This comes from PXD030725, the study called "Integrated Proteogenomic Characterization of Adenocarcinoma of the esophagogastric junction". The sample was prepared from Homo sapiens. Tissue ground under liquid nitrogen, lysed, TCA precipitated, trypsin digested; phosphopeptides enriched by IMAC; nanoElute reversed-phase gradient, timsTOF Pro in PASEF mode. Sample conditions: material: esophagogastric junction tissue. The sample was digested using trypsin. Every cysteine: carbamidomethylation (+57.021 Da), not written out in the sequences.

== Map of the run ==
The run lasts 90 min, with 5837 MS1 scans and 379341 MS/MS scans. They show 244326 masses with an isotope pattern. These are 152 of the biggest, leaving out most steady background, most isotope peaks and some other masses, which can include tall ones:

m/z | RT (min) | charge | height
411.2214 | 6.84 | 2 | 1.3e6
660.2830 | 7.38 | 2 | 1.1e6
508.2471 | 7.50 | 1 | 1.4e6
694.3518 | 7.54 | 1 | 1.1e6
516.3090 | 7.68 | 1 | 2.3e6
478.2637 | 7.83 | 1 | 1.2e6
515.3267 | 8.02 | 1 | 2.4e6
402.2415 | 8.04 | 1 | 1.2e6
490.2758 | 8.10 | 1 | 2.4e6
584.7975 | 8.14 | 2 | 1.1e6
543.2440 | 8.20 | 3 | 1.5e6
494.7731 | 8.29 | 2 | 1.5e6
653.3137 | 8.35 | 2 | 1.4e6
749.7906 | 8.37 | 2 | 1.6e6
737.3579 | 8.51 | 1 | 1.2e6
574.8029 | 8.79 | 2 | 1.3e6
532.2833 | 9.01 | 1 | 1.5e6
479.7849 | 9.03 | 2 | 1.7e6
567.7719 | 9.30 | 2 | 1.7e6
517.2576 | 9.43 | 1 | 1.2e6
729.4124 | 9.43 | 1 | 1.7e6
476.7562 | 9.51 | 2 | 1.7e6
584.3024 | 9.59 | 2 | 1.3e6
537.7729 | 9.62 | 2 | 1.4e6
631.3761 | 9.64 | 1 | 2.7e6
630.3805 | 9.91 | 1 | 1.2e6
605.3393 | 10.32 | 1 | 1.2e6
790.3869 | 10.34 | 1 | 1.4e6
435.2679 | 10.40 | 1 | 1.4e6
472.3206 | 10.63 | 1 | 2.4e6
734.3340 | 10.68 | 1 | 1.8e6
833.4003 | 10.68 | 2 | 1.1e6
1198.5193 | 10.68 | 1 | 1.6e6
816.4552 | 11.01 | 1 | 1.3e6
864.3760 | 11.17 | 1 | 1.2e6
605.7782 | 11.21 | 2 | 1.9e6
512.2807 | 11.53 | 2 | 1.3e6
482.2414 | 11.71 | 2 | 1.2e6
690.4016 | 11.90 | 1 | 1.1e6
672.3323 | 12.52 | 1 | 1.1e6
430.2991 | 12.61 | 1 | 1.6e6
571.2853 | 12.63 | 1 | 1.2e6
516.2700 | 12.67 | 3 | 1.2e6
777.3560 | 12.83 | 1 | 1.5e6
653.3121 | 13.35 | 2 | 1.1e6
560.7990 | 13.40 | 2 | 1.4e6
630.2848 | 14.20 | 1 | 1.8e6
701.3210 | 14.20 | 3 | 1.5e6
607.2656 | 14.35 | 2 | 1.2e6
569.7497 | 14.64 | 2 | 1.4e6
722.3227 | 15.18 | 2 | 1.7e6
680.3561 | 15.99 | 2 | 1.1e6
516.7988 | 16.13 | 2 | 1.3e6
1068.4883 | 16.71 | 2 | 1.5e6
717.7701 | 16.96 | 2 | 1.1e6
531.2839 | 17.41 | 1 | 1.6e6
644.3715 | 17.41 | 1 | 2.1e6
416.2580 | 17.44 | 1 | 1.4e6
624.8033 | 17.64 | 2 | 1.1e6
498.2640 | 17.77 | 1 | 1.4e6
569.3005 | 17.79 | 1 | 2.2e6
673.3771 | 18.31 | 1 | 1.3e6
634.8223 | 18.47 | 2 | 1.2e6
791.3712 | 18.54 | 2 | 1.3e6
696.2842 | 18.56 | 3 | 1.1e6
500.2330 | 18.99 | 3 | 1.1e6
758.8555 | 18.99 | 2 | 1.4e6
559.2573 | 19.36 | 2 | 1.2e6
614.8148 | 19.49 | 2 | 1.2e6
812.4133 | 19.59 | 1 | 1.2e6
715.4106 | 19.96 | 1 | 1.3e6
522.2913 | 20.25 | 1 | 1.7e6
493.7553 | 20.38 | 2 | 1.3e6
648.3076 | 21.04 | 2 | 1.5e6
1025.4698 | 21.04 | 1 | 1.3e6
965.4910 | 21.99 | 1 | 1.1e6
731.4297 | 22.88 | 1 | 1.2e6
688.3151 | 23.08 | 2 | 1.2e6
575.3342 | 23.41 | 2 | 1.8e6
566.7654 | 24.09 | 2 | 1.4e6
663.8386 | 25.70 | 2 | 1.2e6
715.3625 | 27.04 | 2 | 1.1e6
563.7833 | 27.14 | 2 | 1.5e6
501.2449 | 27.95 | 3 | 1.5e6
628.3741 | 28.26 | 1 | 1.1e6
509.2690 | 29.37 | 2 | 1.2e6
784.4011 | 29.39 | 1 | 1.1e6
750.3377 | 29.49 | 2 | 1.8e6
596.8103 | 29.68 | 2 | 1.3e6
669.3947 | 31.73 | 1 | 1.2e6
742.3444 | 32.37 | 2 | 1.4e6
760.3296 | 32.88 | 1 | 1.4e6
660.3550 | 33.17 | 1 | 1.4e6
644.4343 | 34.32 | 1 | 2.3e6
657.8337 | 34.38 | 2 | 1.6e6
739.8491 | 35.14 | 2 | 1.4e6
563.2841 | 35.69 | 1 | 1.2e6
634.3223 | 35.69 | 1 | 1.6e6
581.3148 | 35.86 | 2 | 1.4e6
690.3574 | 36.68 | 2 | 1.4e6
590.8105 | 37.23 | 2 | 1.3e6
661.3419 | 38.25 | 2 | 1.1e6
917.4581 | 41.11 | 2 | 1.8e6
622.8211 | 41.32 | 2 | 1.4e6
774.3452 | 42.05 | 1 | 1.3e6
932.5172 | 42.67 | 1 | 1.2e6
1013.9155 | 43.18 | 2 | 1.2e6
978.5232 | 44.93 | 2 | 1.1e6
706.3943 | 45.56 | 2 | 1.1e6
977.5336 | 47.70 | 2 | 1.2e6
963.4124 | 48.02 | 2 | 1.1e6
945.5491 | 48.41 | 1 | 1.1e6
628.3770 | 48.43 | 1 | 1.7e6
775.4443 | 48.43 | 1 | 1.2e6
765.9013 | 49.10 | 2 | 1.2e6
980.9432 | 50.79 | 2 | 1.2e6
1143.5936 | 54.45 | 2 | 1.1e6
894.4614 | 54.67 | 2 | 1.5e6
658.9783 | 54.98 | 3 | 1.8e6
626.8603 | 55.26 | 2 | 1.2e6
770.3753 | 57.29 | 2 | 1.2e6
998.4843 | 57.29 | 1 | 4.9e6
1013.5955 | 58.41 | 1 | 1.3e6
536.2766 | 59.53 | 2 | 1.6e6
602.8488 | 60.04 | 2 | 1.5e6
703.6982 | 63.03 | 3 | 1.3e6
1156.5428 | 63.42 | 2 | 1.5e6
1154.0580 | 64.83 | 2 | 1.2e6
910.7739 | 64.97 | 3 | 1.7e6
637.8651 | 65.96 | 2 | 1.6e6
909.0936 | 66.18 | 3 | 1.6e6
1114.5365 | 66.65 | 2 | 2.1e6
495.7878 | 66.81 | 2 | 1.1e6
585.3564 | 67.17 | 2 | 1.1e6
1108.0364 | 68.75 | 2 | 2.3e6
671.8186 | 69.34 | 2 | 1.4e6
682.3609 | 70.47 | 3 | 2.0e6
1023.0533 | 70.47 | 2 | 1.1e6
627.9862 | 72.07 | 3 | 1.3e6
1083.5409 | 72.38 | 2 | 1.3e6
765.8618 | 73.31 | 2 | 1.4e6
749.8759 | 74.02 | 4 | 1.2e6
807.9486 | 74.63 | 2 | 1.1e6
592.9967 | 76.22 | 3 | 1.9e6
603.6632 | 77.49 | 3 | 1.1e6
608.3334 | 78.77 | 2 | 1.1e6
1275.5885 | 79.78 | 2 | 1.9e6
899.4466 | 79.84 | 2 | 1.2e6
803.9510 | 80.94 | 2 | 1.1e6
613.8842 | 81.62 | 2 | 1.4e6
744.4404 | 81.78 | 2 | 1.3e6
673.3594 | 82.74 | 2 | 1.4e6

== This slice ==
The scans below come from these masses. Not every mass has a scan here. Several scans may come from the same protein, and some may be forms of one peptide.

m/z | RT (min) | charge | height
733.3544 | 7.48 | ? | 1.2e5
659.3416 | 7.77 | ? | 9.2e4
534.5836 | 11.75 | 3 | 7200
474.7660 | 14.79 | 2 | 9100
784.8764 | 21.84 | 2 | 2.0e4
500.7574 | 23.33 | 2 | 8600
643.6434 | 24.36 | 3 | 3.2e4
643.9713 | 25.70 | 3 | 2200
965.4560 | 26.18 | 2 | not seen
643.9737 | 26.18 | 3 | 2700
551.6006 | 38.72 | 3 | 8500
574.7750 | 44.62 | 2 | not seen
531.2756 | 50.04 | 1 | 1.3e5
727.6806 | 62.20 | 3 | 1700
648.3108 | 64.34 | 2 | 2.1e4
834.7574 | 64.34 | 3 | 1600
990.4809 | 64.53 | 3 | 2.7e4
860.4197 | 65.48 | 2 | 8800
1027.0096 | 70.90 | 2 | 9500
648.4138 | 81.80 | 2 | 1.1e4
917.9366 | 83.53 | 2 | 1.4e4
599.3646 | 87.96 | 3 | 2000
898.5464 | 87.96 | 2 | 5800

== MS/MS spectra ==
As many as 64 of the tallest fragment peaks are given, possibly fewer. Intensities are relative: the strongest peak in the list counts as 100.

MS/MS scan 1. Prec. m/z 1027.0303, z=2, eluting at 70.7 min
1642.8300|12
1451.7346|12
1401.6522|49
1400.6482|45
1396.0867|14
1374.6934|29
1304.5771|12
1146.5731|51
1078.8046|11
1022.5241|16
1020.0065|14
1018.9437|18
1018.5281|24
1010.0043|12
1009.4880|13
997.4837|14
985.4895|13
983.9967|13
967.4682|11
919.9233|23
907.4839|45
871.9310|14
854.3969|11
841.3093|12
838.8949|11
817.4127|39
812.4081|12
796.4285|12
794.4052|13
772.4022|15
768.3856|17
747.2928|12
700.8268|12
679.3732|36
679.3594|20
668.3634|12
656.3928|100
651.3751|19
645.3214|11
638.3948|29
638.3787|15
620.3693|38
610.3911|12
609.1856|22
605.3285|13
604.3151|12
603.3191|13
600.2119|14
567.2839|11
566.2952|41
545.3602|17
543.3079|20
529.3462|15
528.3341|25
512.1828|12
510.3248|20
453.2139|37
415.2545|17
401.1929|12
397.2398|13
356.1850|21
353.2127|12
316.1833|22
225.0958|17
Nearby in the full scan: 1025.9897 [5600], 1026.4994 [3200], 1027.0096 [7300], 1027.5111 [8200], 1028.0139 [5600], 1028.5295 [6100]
First choice: SHIDLIDLDTIDVSNLNR (prob. 0.98)
Protein: SUMO-activating enzyme subunit 2 (UBA2, Q9UBT2)
Peak identities: y5 = 603.3191, y7 = 817.4127, y10 = 1146.5731, y12 = 1374.6934, b2 = 225.0958, b4 = 453.2139, b5 = 566.2952, b6 = 679.3732, b7 = 794.4052, b8 = 907.4839, b9 = 1022.5241, p-17^2+ = 1018.5281

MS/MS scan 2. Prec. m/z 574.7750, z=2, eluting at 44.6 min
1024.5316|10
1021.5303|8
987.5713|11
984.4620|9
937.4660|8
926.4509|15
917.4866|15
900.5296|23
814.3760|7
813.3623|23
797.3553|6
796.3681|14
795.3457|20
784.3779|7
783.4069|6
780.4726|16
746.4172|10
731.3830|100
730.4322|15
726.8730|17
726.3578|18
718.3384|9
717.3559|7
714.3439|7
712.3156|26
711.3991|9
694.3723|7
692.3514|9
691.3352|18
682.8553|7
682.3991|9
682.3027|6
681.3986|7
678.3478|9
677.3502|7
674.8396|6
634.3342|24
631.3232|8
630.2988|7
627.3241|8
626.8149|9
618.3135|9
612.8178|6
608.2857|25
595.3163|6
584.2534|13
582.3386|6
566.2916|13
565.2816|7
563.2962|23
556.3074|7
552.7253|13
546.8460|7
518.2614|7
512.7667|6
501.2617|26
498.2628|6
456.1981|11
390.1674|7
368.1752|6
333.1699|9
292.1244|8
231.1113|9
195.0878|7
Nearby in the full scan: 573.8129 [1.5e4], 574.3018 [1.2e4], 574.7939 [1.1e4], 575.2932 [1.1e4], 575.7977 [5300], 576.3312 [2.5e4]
First choice: HGFNQQTLGF (prob. 0.80)
Protein: CAAX prenyl protease 1 homolog (ZMPSTE24, O75844), if the peptide is right
Peak identities: b2 = 195.0878, b4 = 456.1981, b5 = 584.2534, b6 = 712.3156, b7 = 813.3623, b8 = 926.4509, b7-18 = 795.3457

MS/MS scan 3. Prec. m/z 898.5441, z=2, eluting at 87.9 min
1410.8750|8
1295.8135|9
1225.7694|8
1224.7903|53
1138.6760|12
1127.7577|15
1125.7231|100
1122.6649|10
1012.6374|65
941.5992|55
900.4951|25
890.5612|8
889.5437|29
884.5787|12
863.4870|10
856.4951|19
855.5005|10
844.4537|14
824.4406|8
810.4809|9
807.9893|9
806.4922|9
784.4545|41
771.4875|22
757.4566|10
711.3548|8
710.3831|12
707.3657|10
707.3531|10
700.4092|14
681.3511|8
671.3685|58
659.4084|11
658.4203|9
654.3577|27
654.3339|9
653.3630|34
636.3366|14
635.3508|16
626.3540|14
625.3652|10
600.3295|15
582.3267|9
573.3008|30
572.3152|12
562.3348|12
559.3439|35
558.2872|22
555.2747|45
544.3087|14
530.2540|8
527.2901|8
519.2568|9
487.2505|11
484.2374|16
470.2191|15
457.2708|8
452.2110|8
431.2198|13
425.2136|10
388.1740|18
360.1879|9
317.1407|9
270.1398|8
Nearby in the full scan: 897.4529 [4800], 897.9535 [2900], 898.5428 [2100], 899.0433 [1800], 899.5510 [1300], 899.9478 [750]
First choice: IATTNAVIAGLIVLEGLK (prob. 0.99)
Protein: SUMO-activating enzyme subunit 2 (UBA2, Q9UBT2)
Peak identities: y5 = 559.3439, y6 = 658.4203, y7 = 771.4875, y8 = 884.5787, y9 = 941.5992, y10 = 1012.6374, y11 = 1125.7231, y12 = 1224.7903, y13 = 1295.8135, y16^2+ = 806.4922, b6 = 572.3152, b7 = 671.3685, b8 = 784.4545, b9 = 855.5005, b12 = 1138.6760, b5-17 = 484.2374, b6-17 = 555.2747, b7-18 = 653.3630, b7-17 = 654.3339, a6 = 544.3087, p-18^2+ = 889.5437

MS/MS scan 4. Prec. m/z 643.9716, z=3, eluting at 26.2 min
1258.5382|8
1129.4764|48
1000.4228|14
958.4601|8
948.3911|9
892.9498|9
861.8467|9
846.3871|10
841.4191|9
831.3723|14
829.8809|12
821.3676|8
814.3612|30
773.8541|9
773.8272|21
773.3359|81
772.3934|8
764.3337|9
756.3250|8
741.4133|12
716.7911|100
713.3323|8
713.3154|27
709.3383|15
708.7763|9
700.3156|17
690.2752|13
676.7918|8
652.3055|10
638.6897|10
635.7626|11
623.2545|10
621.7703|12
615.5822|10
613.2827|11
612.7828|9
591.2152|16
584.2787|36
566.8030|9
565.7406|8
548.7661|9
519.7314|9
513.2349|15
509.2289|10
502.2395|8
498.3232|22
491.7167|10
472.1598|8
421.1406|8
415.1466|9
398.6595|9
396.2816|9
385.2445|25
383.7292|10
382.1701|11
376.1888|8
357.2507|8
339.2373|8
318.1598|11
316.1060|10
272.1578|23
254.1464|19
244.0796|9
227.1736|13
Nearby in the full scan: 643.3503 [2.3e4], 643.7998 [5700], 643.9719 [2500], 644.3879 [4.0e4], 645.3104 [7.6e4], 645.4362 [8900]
First choice: GTILISSEEGETEANN[+0.9840]HK (prob. 0.60); or GTILISSEEGETEAN[+0.9840]NHK (prob. 0.35)
Protein: SUMO-activating enzyme subunit 2 (UBA2, Q9UBT2)
Peak identities (first sequence): y4 = 513.2349, y5 = 584.2787, y6 = 713.3154, y7 = 814.3612, y9 = 1000.4228, y10 = 1129.4764, y11 = 1258.5382, y13^2+ = 716.7911, y14^2+ = 773.3359, y15^2+ = 829.8809, b3 = 272.1578, b4 = 385.2445, b5 = 498.3232, y3-17 = 382.1701, y9-18^2+ = 491.7167, y14-18^2+ = 764.3337, y15-17^2+ = 821.3676, b3-18 = 254.1464, a4 = 357.2507, int(IL) = 227.1736

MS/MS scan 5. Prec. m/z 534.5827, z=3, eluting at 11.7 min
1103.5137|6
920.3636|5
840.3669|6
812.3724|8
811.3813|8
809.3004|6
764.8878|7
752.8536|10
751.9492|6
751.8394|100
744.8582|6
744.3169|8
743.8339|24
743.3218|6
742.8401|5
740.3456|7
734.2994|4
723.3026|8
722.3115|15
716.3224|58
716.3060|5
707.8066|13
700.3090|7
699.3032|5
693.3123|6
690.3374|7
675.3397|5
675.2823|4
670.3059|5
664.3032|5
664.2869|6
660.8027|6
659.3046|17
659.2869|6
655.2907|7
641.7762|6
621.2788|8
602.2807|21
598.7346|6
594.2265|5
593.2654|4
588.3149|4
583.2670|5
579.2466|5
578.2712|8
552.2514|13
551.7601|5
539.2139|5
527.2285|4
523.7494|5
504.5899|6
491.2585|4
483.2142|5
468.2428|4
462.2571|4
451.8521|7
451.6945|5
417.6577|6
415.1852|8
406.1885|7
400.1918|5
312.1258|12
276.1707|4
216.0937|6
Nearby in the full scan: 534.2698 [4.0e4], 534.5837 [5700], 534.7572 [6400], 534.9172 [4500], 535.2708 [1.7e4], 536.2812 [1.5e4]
First choice: no peptide assigned

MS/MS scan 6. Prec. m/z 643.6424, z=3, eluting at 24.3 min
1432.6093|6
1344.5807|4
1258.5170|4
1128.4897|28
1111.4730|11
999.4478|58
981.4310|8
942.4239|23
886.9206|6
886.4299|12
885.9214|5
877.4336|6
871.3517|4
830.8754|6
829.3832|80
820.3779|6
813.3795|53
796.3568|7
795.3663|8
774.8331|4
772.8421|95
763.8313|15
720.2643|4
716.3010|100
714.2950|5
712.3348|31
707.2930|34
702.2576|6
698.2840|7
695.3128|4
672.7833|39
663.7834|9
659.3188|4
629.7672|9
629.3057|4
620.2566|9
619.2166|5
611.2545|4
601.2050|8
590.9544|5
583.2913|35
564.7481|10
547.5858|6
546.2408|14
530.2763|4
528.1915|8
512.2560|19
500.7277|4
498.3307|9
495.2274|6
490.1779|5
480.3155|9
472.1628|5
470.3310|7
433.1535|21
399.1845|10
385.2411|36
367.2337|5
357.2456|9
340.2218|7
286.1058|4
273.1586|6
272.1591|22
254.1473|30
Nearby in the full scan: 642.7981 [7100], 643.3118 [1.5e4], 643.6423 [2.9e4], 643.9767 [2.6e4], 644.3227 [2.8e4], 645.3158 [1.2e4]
First choice: GTILISSEEGETEANNHK (prob. 0.99)
Protein: SUMO-activating enzyme subunit 2 (UBA2, Q9UBT2)
Peak identities: y4 = 512.2560, y5 = 583.2913, y6 = 712.3348, y7 = 813.3795, y8 = 942.4239, y9 = 999.4478, y10 = 1128.4897, y10^2+ = 564.7481, y12^2+ = 672.7833, y13^2+ = 716.3010, y14^2+ = 772.8421, y15^2+ = 829.3832, y16^2+ = 885.9214, y16^3+ = 590.9544, b3 = 272.1591, b4 = 385.2411, b5 = 498.3307, y4-17 = 495.2274, y6-17 = 695.3128, y7-18 = 795.3663, y7-17 = 796.3568, y9-18 = 981.4310, y10-17 = 1111.4730, y11-18^2+ = 620.2566, y12-18^2+ = 663.7834, y13-18^2+ = 707.2930, y14-18^2+ = 763.8313, y15-18^2+ = 820.3779, b3-18 = 254.1473, b4-18 = 367.2337, b5-18 = 480.3155, a4 = 357.2456, a5 = 470.3310, int(SSEE) = 433.1535

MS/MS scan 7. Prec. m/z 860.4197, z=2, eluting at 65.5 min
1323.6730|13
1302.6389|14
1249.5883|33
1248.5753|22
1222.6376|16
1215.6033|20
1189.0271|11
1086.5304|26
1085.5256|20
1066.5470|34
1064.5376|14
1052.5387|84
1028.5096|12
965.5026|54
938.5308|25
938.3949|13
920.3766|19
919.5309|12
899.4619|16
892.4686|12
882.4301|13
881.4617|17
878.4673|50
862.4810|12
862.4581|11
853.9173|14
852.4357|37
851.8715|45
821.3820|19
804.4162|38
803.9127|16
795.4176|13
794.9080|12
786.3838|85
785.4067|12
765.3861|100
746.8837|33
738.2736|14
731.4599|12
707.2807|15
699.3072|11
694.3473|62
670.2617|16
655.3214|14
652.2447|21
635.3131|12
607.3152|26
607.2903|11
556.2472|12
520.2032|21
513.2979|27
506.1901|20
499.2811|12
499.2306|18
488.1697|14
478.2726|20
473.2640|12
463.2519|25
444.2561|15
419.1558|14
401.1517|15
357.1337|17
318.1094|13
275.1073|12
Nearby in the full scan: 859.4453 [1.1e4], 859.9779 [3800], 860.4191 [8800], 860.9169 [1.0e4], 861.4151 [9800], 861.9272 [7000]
First choice: LTAWYGELPYTYSR (prob. 0.90)
Protein: Alpha-ketoglutarate-dependent dioxygenase alkB homolog 3 (ALKBH3, Q96Q83)
Peak identities: y6 = 786.3838, y7 = 899.4619, y8 = 1028.5096, y9 = 1085.5256, y10 = 1248.5753, b5 = 635.3131, b7 = 821.3820, y7-18 = 881.4617, y7-17 = 882.4301, y9 isotope = 1086.5304, y10 isotope = 1249.5883
Probably mixed in: MDATSYSSIASEFGVR [z=2] - b3 = 318.1094, b4 = 419.1558, b5 = 506.1901, y5 = 607.3152, y6 = 694.3473, y7 = 765.3861, y8 = 878.4673, y9 = 965.5026, y10 = 1052.5387, y11 = 1215.6033, y12 = 1302.6389

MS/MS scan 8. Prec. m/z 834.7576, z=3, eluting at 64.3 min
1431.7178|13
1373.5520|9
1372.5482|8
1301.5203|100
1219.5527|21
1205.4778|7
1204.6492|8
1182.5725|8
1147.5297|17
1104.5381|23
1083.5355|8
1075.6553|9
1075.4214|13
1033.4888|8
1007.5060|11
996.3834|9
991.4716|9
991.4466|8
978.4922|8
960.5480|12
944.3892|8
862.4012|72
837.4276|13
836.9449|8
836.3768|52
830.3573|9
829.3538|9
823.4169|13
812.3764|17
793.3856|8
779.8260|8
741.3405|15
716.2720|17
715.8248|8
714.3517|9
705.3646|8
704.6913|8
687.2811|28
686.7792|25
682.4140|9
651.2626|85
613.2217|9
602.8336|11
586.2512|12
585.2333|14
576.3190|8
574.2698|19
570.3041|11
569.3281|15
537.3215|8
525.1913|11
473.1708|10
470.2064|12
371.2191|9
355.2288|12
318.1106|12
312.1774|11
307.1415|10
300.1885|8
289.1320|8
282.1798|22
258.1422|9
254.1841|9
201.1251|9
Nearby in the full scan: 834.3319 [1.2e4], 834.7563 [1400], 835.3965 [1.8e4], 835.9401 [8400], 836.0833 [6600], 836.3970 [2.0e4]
First choice: IPLDHGTLLIMEGATQADWQHR (prob. 0.90)
Protein: Alpha-ketoglutarate-dependent dioxygenase alkB homolog 3 (ALKBH3, Q96Q83)
Peak identities: y2 = 312.1774, y5 = 741.3405, y6 = 812.3764, b9 = 960.5480, b10^2+ = 537.3215, b11^2+ = 602.8336, b16-18^2+ = 836.9449, b16-17^2+ = 837.4276

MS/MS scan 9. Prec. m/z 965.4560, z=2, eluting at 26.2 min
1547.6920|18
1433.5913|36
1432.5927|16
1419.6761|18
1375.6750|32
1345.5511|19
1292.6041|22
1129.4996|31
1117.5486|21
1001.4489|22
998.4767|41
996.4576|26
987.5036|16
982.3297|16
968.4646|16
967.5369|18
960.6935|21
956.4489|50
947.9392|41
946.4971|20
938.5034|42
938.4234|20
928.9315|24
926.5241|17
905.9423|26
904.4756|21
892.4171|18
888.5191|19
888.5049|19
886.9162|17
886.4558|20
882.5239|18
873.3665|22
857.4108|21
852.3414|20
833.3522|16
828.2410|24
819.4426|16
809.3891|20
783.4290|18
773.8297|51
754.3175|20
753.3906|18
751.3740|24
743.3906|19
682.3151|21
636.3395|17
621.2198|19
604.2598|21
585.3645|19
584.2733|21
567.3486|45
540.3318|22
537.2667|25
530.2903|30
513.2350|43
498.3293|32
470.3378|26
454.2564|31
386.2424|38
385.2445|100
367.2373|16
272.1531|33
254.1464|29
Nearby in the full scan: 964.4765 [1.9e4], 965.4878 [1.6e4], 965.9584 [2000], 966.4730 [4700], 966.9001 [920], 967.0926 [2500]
First choice: no reliable match

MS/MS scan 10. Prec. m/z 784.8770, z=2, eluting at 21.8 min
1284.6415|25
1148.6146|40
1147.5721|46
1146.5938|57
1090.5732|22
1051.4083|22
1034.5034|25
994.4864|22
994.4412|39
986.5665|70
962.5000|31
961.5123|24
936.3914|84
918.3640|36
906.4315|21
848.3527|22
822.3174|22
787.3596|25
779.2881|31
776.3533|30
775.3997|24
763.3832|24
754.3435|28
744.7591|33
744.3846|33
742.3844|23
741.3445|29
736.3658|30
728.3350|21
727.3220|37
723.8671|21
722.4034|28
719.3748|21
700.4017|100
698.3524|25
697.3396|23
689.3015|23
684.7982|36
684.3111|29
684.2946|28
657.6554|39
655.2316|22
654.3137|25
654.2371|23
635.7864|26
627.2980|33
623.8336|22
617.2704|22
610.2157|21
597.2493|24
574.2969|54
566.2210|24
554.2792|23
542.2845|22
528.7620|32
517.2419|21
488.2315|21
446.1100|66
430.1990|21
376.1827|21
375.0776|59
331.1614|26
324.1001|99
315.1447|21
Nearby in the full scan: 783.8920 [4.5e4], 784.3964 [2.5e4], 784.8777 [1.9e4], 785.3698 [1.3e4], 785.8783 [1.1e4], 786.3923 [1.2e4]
First choice: CYVCASKPEVTVR (prob. 0.80)
Protein: SUMO-activating enzyme subunit 2 (UBA2, Q9UBT2), if the peptide is right
Peak identities: y6 = 700.4017, y9 = 986.5665, y10 = 1146.5938, b2 = 324.1001, b5 = 654.2371, b12-17^2+ = 689.3015, p-17^2+ = 776.3533

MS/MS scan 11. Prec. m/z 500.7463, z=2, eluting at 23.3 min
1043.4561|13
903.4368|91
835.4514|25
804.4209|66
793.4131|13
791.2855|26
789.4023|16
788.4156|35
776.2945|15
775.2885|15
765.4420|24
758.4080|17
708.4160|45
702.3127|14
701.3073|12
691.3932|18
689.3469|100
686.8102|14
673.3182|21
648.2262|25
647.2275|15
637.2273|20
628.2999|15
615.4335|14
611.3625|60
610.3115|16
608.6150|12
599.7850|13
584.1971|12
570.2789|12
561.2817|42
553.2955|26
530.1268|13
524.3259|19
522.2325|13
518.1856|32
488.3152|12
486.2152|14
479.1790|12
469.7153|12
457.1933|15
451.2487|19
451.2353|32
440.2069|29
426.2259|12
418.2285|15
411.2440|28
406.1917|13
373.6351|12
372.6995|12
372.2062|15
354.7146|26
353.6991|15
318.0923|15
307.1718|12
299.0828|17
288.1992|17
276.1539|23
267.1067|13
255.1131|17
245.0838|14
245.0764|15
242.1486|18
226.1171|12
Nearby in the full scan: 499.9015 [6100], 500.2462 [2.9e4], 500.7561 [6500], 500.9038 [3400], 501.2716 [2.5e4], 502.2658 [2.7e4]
First choice: PDVQIEDGK (prob. 0.98)
Protein: SUMO-activating enzyme subunit 2 (UBA2, Q9UBT2)
Peak identities: y5 = 561.2817, y6 = 689.3469, y7 = 788.4156, y8 = 903.4368, b4 = 440.2069, b5 = 553.2955, int(QIED) = 486.2152

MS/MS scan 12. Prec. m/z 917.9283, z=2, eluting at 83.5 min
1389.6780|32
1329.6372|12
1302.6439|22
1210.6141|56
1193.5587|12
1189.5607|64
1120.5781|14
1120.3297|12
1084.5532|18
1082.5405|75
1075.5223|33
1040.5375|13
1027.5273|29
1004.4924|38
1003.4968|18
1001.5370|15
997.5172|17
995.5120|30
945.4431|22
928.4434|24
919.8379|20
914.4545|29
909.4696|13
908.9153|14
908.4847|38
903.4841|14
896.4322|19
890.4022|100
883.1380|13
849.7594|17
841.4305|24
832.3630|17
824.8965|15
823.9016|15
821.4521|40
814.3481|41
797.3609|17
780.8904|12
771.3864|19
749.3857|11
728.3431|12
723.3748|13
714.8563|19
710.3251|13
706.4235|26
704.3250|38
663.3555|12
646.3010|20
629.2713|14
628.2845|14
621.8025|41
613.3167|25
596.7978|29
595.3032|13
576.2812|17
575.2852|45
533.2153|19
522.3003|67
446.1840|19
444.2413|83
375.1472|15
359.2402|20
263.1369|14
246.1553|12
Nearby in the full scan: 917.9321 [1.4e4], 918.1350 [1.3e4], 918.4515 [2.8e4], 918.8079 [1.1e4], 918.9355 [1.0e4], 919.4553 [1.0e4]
First choice: GMWASLDALWEMPAEK (prob. 0.99)
Protein: CAAX prenyl protease 1 homolog (ZMPSTE24, O75844)
Peak identities: y4 = 444.2413, y5 = 575.2852, y6 = 704.3250, y7 = 890.4022, y8 = 1003.4968, y10 = 1189.5607, y11 = 1302.6439, y12 = 1389.6780, y14^2+ = 823.9016, b3 = 375.1472, b4 = 446.1840, b5 = 533.2153, b6 = 646.3010, b8 = 832.3630, b9 = 945.4431, b6-18 = 628.2845, b8-18 = 814.3481, p-18^2+ = 908.9153
Probably mixed in: VSPETVDSVIMGNVLQSSSDAIYLAR [z=3] - y2 = 246.1553, y3 = 359.2402, y4 = 522.3003, b6 = 613.3167, y6 = 706.4235, b7 = 728.3431, y7 = 821.4521, y8 = 908.4847, y9 = 995.5120, b10 = 1027.5273, y10 = 1082.5405, b13 = 1329.6372

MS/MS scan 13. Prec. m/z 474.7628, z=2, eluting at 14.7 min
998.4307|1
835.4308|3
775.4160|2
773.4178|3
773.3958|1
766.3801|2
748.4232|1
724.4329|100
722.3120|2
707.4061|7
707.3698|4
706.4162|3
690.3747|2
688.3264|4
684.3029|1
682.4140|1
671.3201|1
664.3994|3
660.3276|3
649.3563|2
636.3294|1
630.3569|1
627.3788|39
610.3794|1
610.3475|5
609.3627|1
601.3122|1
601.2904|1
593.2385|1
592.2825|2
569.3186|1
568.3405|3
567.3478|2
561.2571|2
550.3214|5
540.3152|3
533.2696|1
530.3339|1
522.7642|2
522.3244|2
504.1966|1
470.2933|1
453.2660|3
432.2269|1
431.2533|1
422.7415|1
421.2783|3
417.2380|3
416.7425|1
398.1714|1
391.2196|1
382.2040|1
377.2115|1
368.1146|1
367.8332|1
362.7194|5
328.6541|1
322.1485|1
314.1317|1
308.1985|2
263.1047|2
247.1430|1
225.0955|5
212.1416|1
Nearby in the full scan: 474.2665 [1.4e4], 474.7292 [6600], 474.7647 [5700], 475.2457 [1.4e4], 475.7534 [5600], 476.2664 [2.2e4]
First choice: SHPPLLER (prob. 0.95)
Protein: CAAX prenyl protease 1 homolog (ZMPSTE24, O75844) (or a close relative)
Peak identities: y3 = 417.2380, y4 = 530.3339, y5 = 627.3788, y6 = 724.4329, y6^2+ = 362.7194, y7^2+ = 431.2533, b2 = 225.0955, b3 = 322.1485, y5-18 = 609.3627, y5-17 = 610.3475, y6-18 = 706.4162, y6-17 = 707.4061, y7-17^2+ = 422.7415, int(PPLL) = 421.2783, int(PLLE) = 453.2660, int(PPLLE) = 550.3214

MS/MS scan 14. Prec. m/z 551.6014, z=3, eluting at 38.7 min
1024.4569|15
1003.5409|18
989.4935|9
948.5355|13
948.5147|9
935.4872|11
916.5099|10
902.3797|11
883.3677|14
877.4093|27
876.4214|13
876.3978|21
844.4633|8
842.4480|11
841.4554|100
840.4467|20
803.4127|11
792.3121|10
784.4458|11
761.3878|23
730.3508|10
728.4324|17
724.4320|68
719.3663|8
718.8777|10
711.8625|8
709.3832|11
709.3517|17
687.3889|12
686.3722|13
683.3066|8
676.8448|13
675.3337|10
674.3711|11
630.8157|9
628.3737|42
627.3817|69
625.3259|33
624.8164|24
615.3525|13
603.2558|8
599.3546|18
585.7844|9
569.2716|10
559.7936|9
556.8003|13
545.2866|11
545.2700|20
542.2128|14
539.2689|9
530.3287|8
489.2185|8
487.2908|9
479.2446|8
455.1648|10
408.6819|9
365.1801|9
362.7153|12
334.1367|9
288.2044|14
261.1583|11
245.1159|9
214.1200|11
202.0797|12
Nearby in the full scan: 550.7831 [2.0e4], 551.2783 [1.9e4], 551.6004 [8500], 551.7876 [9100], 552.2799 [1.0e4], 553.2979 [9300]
Compared with scan 13, this peptide measures about 704.27 Da heavier. Shared peaks include scan 13's y4, y5, y6 and y6^2+.
First choice: SMWHYSHPPLLER (prob. 0.99)
Protein: CAAX prenyl protease 1 homolog (ZMPSTE24, O75844)
Peak identities: y4 = 530.3287, y5 = 627.3817, y6 = 724.4320, y6^2+ = 362.7153, y8 = 948.5355, y10^2+ = 624.8164, b4 = 542.2128, b6 = 792.3121, b11^2+ = 675.3337, y7-17 = 844.4633, y11-17^2+ = 709.3517

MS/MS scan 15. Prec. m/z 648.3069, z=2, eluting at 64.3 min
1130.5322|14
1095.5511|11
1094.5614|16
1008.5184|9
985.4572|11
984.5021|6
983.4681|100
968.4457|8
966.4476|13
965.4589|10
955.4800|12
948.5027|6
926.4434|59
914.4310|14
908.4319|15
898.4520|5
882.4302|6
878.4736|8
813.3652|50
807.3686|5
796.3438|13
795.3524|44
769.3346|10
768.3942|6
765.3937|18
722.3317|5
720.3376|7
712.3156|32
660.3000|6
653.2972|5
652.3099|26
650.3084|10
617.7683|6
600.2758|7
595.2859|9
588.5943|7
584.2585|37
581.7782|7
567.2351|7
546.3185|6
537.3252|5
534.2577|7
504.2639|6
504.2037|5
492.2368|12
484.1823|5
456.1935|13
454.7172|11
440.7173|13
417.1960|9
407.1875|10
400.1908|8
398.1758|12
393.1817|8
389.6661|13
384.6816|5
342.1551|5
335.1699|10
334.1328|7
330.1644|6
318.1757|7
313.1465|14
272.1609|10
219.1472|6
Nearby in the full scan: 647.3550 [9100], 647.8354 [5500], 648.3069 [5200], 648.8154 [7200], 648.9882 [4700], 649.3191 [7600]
First choice: HGFNQQTLGFF (prob. 0.99)
Protein: CAAX prenyl protease 1 homolog (ZMPSTE24, O75844)
Peak identities: b3 = 342.1551, b4 = 456.1935, b5 = 584.2585, b6 = 712.3156, b7 = 813.3652, b7^2+ = 407.1875, b8 = 926.4434, b9 = 983.4681, b9^2+ = 492.2368, b10 = 1130.5322, b5-17 = 567.2351, b7-18 = 795.3524, b7-17 = 796.3438, b7-18^2+ = 398.1758, b8-18 = 908.4319, b8-18^2+ = 454.7172, b9-18 = 965.4589, b9-17 = 966.4476, a8 = 898.4520, int(TLG) = 272.1609

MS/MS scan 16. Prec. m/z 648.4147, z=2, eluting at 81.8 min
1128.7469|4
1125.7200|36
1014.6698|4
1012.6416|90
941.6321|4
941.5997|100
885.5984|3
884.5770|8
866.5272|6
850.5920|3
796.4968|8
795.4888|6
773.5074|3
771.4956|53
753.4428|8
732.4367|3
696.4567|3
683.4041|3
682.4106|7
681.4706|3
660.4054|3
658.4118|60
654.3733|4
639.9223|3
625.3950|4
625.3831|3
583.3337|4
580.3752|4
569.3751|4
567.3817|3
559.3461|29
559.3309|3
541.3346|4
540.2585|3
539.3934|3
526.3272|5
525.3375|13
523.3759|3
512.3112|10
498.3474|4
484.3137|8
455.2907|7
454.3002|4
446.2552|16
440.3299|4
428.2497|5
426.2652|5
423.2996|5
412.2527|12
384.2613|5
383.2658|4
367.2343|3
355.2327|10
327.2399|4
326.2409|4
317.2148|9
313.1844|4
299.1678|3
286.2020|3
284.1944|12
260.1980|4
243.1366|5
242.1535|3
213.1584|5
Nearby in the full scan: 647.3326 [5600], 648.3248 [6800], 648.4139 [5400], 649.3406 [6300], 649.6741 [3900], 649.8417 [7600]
Against scan 3, this peptide measures about 500.26 Da lighter. The peaks in common include that scan's y5, y6, y7, y8, y9, y10 and y11. Moved by the same mass: that scan's b8 to 284.1944 (b3 here), b9 to 355.2327 (b4 here).
First choice: AVIAGLIVLEGLK (prob. 0.99)
Protein: SUMO-activating enzyme subunit 2 (UBA2, Q9UBT2)
Peak identities: y2 = 260.1980, y3 = 317.2148, y4 = 446.2552, y5 = 559.3461, y6 = 658.4118, y7 = 771.4956, y8 = 884.5770, y9 = 941.5997, y10 = 1012.6416, y11 = 1125.7200, b3 = 284.1944, b4 = 355.2327, b5 = 412.2527, b6 = 525.3375, y4-18 = 428.2497, y5-18 = 541.3346, a4 = 327.2399, a5 = 384.2613, int(VI) = 213.1584, int(LIV) = 326.2409, int(GLIV) = 383.2658

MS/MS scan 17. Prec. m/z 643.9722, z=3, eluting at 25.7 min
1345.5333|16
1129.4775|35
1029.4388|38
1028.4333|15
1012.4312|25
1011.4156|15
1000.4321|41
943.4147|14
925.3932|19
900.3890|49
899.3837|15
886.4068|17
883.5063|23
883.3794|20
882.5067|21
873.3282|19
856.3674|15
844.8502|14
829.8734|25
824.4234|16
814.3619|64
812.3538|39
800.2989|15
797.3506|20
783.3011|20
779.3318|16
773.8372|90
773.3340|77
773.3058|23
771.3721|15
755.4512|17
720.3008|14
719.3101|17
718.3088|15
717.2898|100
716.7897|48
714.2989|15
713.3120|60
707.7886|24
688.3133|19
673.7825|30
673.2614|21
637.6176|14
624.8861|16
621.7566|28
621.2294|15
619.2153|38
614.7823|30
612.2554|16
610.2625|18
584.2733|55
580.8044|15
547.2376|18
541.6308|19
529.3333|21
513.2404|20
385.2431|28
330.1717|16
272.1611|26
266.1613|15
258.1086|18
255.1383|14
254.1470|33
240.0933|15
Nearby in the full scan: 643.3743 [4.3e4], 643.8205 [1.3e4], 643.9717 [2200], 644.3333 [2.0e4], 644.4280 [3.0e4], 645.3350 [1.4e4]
Relative to scan 6, the neutral mass is about 0.99 Da heavier. Shared peaks include scan 6's b3 and b4. Shifted by that mass: scan 6's y4 to 513.2404, y5 to 584.2733, y6 to 713.3120, y7 to 814.3619, y8 to 943.4147.
First choice: GTILISSEEGETEANN[+0.9840]HK (prob. 0.50); or GTILISSEEGETEAN[+0.9840]NHK (prob. 0.45)
Protein: SUMO-activating enzyme subunit 2 (UBA2, Q9UBT2)
Peak identities (first sequence): y4 = 513.2404, y5 = 584.2733, y6 = 713.3120, y7 = 814.3619, y8 = 943.4147, y9 = 1000.4321, y10 = 1129.4775, y12 = 1345.5333, y13^2+ = 716.7897, y14^2+ = 773.3340, y15^2+ = 829.8734, y16^2+ = 886.4068, b3 = 272.1611, b4 = 385.2431, y2-18 = 266.1613, y7-17 = 797.3506, y8-18 = 925.3932, y13-18^2+ = 707.7886, b3-18 = 254.1470, b17-18^2+ = 883.3794, y14^2+ isotope = 773.8372

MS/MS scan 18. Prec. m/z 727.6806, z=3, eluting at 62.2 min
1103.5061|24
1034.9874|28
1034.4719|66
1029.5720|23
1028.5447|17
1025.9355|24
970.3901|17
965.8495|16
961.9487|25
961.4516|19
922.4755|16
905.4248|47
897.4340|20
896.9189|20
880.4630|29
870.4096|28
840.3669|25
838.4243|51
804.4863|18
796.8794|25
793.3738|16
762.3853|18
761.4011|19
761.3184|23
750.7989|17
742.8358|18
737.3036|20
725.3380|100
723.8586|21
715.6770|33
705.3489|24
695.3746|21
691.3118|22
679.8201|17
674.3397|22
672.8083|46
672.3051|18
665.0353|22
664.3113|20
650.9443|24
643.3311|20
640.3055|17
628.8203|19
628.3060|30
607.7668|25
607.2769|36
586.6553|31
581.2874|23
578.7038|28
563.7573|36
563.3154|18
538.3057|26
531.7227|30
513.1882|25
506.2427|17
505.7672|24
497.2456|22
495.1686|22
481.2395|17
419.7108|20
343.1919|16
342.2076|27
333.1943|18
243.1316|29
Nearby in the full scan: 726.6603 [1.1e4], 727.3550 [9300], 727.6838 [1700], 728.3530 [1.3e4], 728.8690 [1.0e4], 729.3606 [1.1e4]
First choice: IEENTGHTFNSLLCNLYR (prob. 0.90)
Protein: Alpha-ketoglutarate-dependent dioxygenase alkB homolog 3 (ALKBH3, Q96Q83)
Peak identities: y5 = 725.3380, y6 = 838.4243, y6^2+ = 419.7108, y15^2+ = 905.4248, y17^2+ = 1034.4719, b2 = 243.1316, b12^2+ = 672.3051, y15-17^2+ = 896.9189, y16-17^2+ = 961.4516, y16-17^2+ isotope = 961.9487

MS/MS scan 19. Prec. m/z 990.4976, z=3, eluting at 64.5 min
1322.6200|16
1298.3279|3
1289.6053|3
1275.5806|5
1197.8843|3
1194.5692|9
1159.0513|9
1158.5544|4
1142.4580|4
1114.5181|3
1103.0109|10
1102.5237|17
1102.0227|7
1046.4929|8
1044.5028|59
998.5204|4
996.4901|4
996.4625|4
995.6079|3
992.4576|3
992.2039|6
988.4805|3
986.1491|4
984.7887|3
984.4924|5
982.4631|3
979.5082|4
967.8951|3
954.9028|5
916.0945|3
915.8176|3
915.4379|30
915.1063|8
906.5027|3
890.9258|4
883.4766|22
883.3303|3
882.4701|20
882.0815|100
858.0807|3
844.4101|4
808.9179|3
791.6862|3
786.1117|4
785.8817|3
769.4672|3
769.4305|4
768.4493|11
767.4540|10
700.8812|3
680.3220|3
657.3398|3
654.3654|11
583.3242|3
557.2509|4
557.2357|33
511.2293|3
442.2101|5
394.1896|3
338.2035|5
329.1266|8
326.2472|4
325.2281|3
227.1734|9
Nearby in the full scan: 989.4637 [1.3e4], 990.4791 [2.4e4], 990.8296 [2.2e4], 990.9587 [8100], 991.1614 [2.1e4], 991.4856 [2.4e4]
First choice: LLVPCALDPPNPNCYVCASKPEVTVR (prob. 0.60)
Protein: SUMO-activating enzyme subunit 2 (UBA2, Q9UBT2), if the peptide is right
Peak identities: y18^2+ = 1044.5028, y19^2+ = 1102.0227, y20^2+ = 1158.5544, y23^2+ = 1322.6200, y23^3+ = 882.0815, y24^3+ = 915.1063, b2 = 227.1734, b3 = 326.2472, b5 = 583.3242, b6 = 654.3654, b7 = 767.4540, b8 = 882.4701, b23-17^2+ = 1289.6053, p-18^3+ = 984.4924, int(PCA) = 329.1266, int(PCAL) = 442.2101, int(PCALD) = 557.2357, b8 isotope = 883.4766, y19^2+ isotope = 1102.5237, y20^2+ isotope = 1159.0513

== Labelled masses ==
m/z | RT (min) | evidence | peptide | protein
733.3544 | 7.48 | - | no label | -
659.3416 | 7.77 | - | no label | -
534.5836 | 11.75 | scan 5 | no label | -
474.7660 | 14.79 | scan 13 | SHPPLLER | ZMPSTE24 (or a close relative)
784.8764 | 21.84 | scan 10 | CYVCASKPEVTVR (uncertain) | UBA2, if the peptide is right
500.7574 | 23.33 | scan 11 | PDVQIEDGK | UBA2
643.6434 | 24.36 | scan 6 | GTILISSEEGETEANNHK | UBA2
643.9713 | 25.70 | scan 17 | GTILISSEEGETEANN[+0.9840]HK (site uncertain) | UBA2
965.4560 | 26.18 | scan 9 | no label | -
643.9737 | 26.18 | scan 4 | GTILISSEEGETEANN[+0.9840]HK (site uncertain) | UBA2
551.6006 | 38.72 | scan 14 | SMWHYSHPPLLER | ZMPSTE24
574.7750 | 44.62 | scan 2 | HGFNQQTLGF (uncertain) | ZMPSTE24, if the peptide is right
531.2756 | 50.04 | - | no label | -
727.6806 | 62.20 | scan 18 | IEENTGHTFNSLLCNLYR | ALKBH3
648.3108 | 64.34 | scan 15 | HGFNQQTLGFF | ZMPSTE24
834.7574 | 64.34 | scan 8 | IPLDHGTLLIMEGATQADWQHR | ALKBH3
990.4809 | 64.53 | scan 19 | LLVPCALDPPNPNCYVCASKPEVTVR (uncertain) | UBA2, if the peptide is right
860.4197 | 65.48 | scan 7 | LTAWYGELPYTYSR | ALKBH3
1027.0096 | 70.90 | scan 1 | SHIDLIDLDTIDVSNLNR | UBA2
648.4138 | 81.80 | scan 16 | AVIAGLIVLEGLK | UBA2
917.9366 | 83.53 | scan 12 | GMWASLDALWEMPAEK | ZMPSTE24
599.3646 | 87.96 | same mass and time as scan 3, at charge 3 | IATTNAVIAGLIVLEGLK | UBA2
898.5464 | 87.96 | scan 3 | IATTNAVIAGLIVLEGLK | UBA2

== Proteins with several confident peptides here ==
- Scans 1, 3, 4, 6, 11, 16 and 17: 5 peptides of SUMO-activating enzyme subunit 2 (UBA2, Q9UBT2). These scans cover residues 42-59, 387-404 and 478-504 of its 640 residues. Scans 10 and 19 may belong here too.
- Scans 7, 8 and 18: 3 peptides of Alpha-ketoglutarate-dependent dioxygenase alkB homolog 3 (ALKBH3, Q96Q83). These scans cover residues 132-145, 165-182 and 237-258 of its 286 residues.
- Scans 12, 13, 14 and 15: 4 peptides of CAAX prenyl protease 1 homolog (ZMPSTE24, O75844). These scans cover residues 2-17, 153-163 and 453-465 of its 475 residues. 1 of the peptides could also come from a close relative. Scan 2 may belong here too.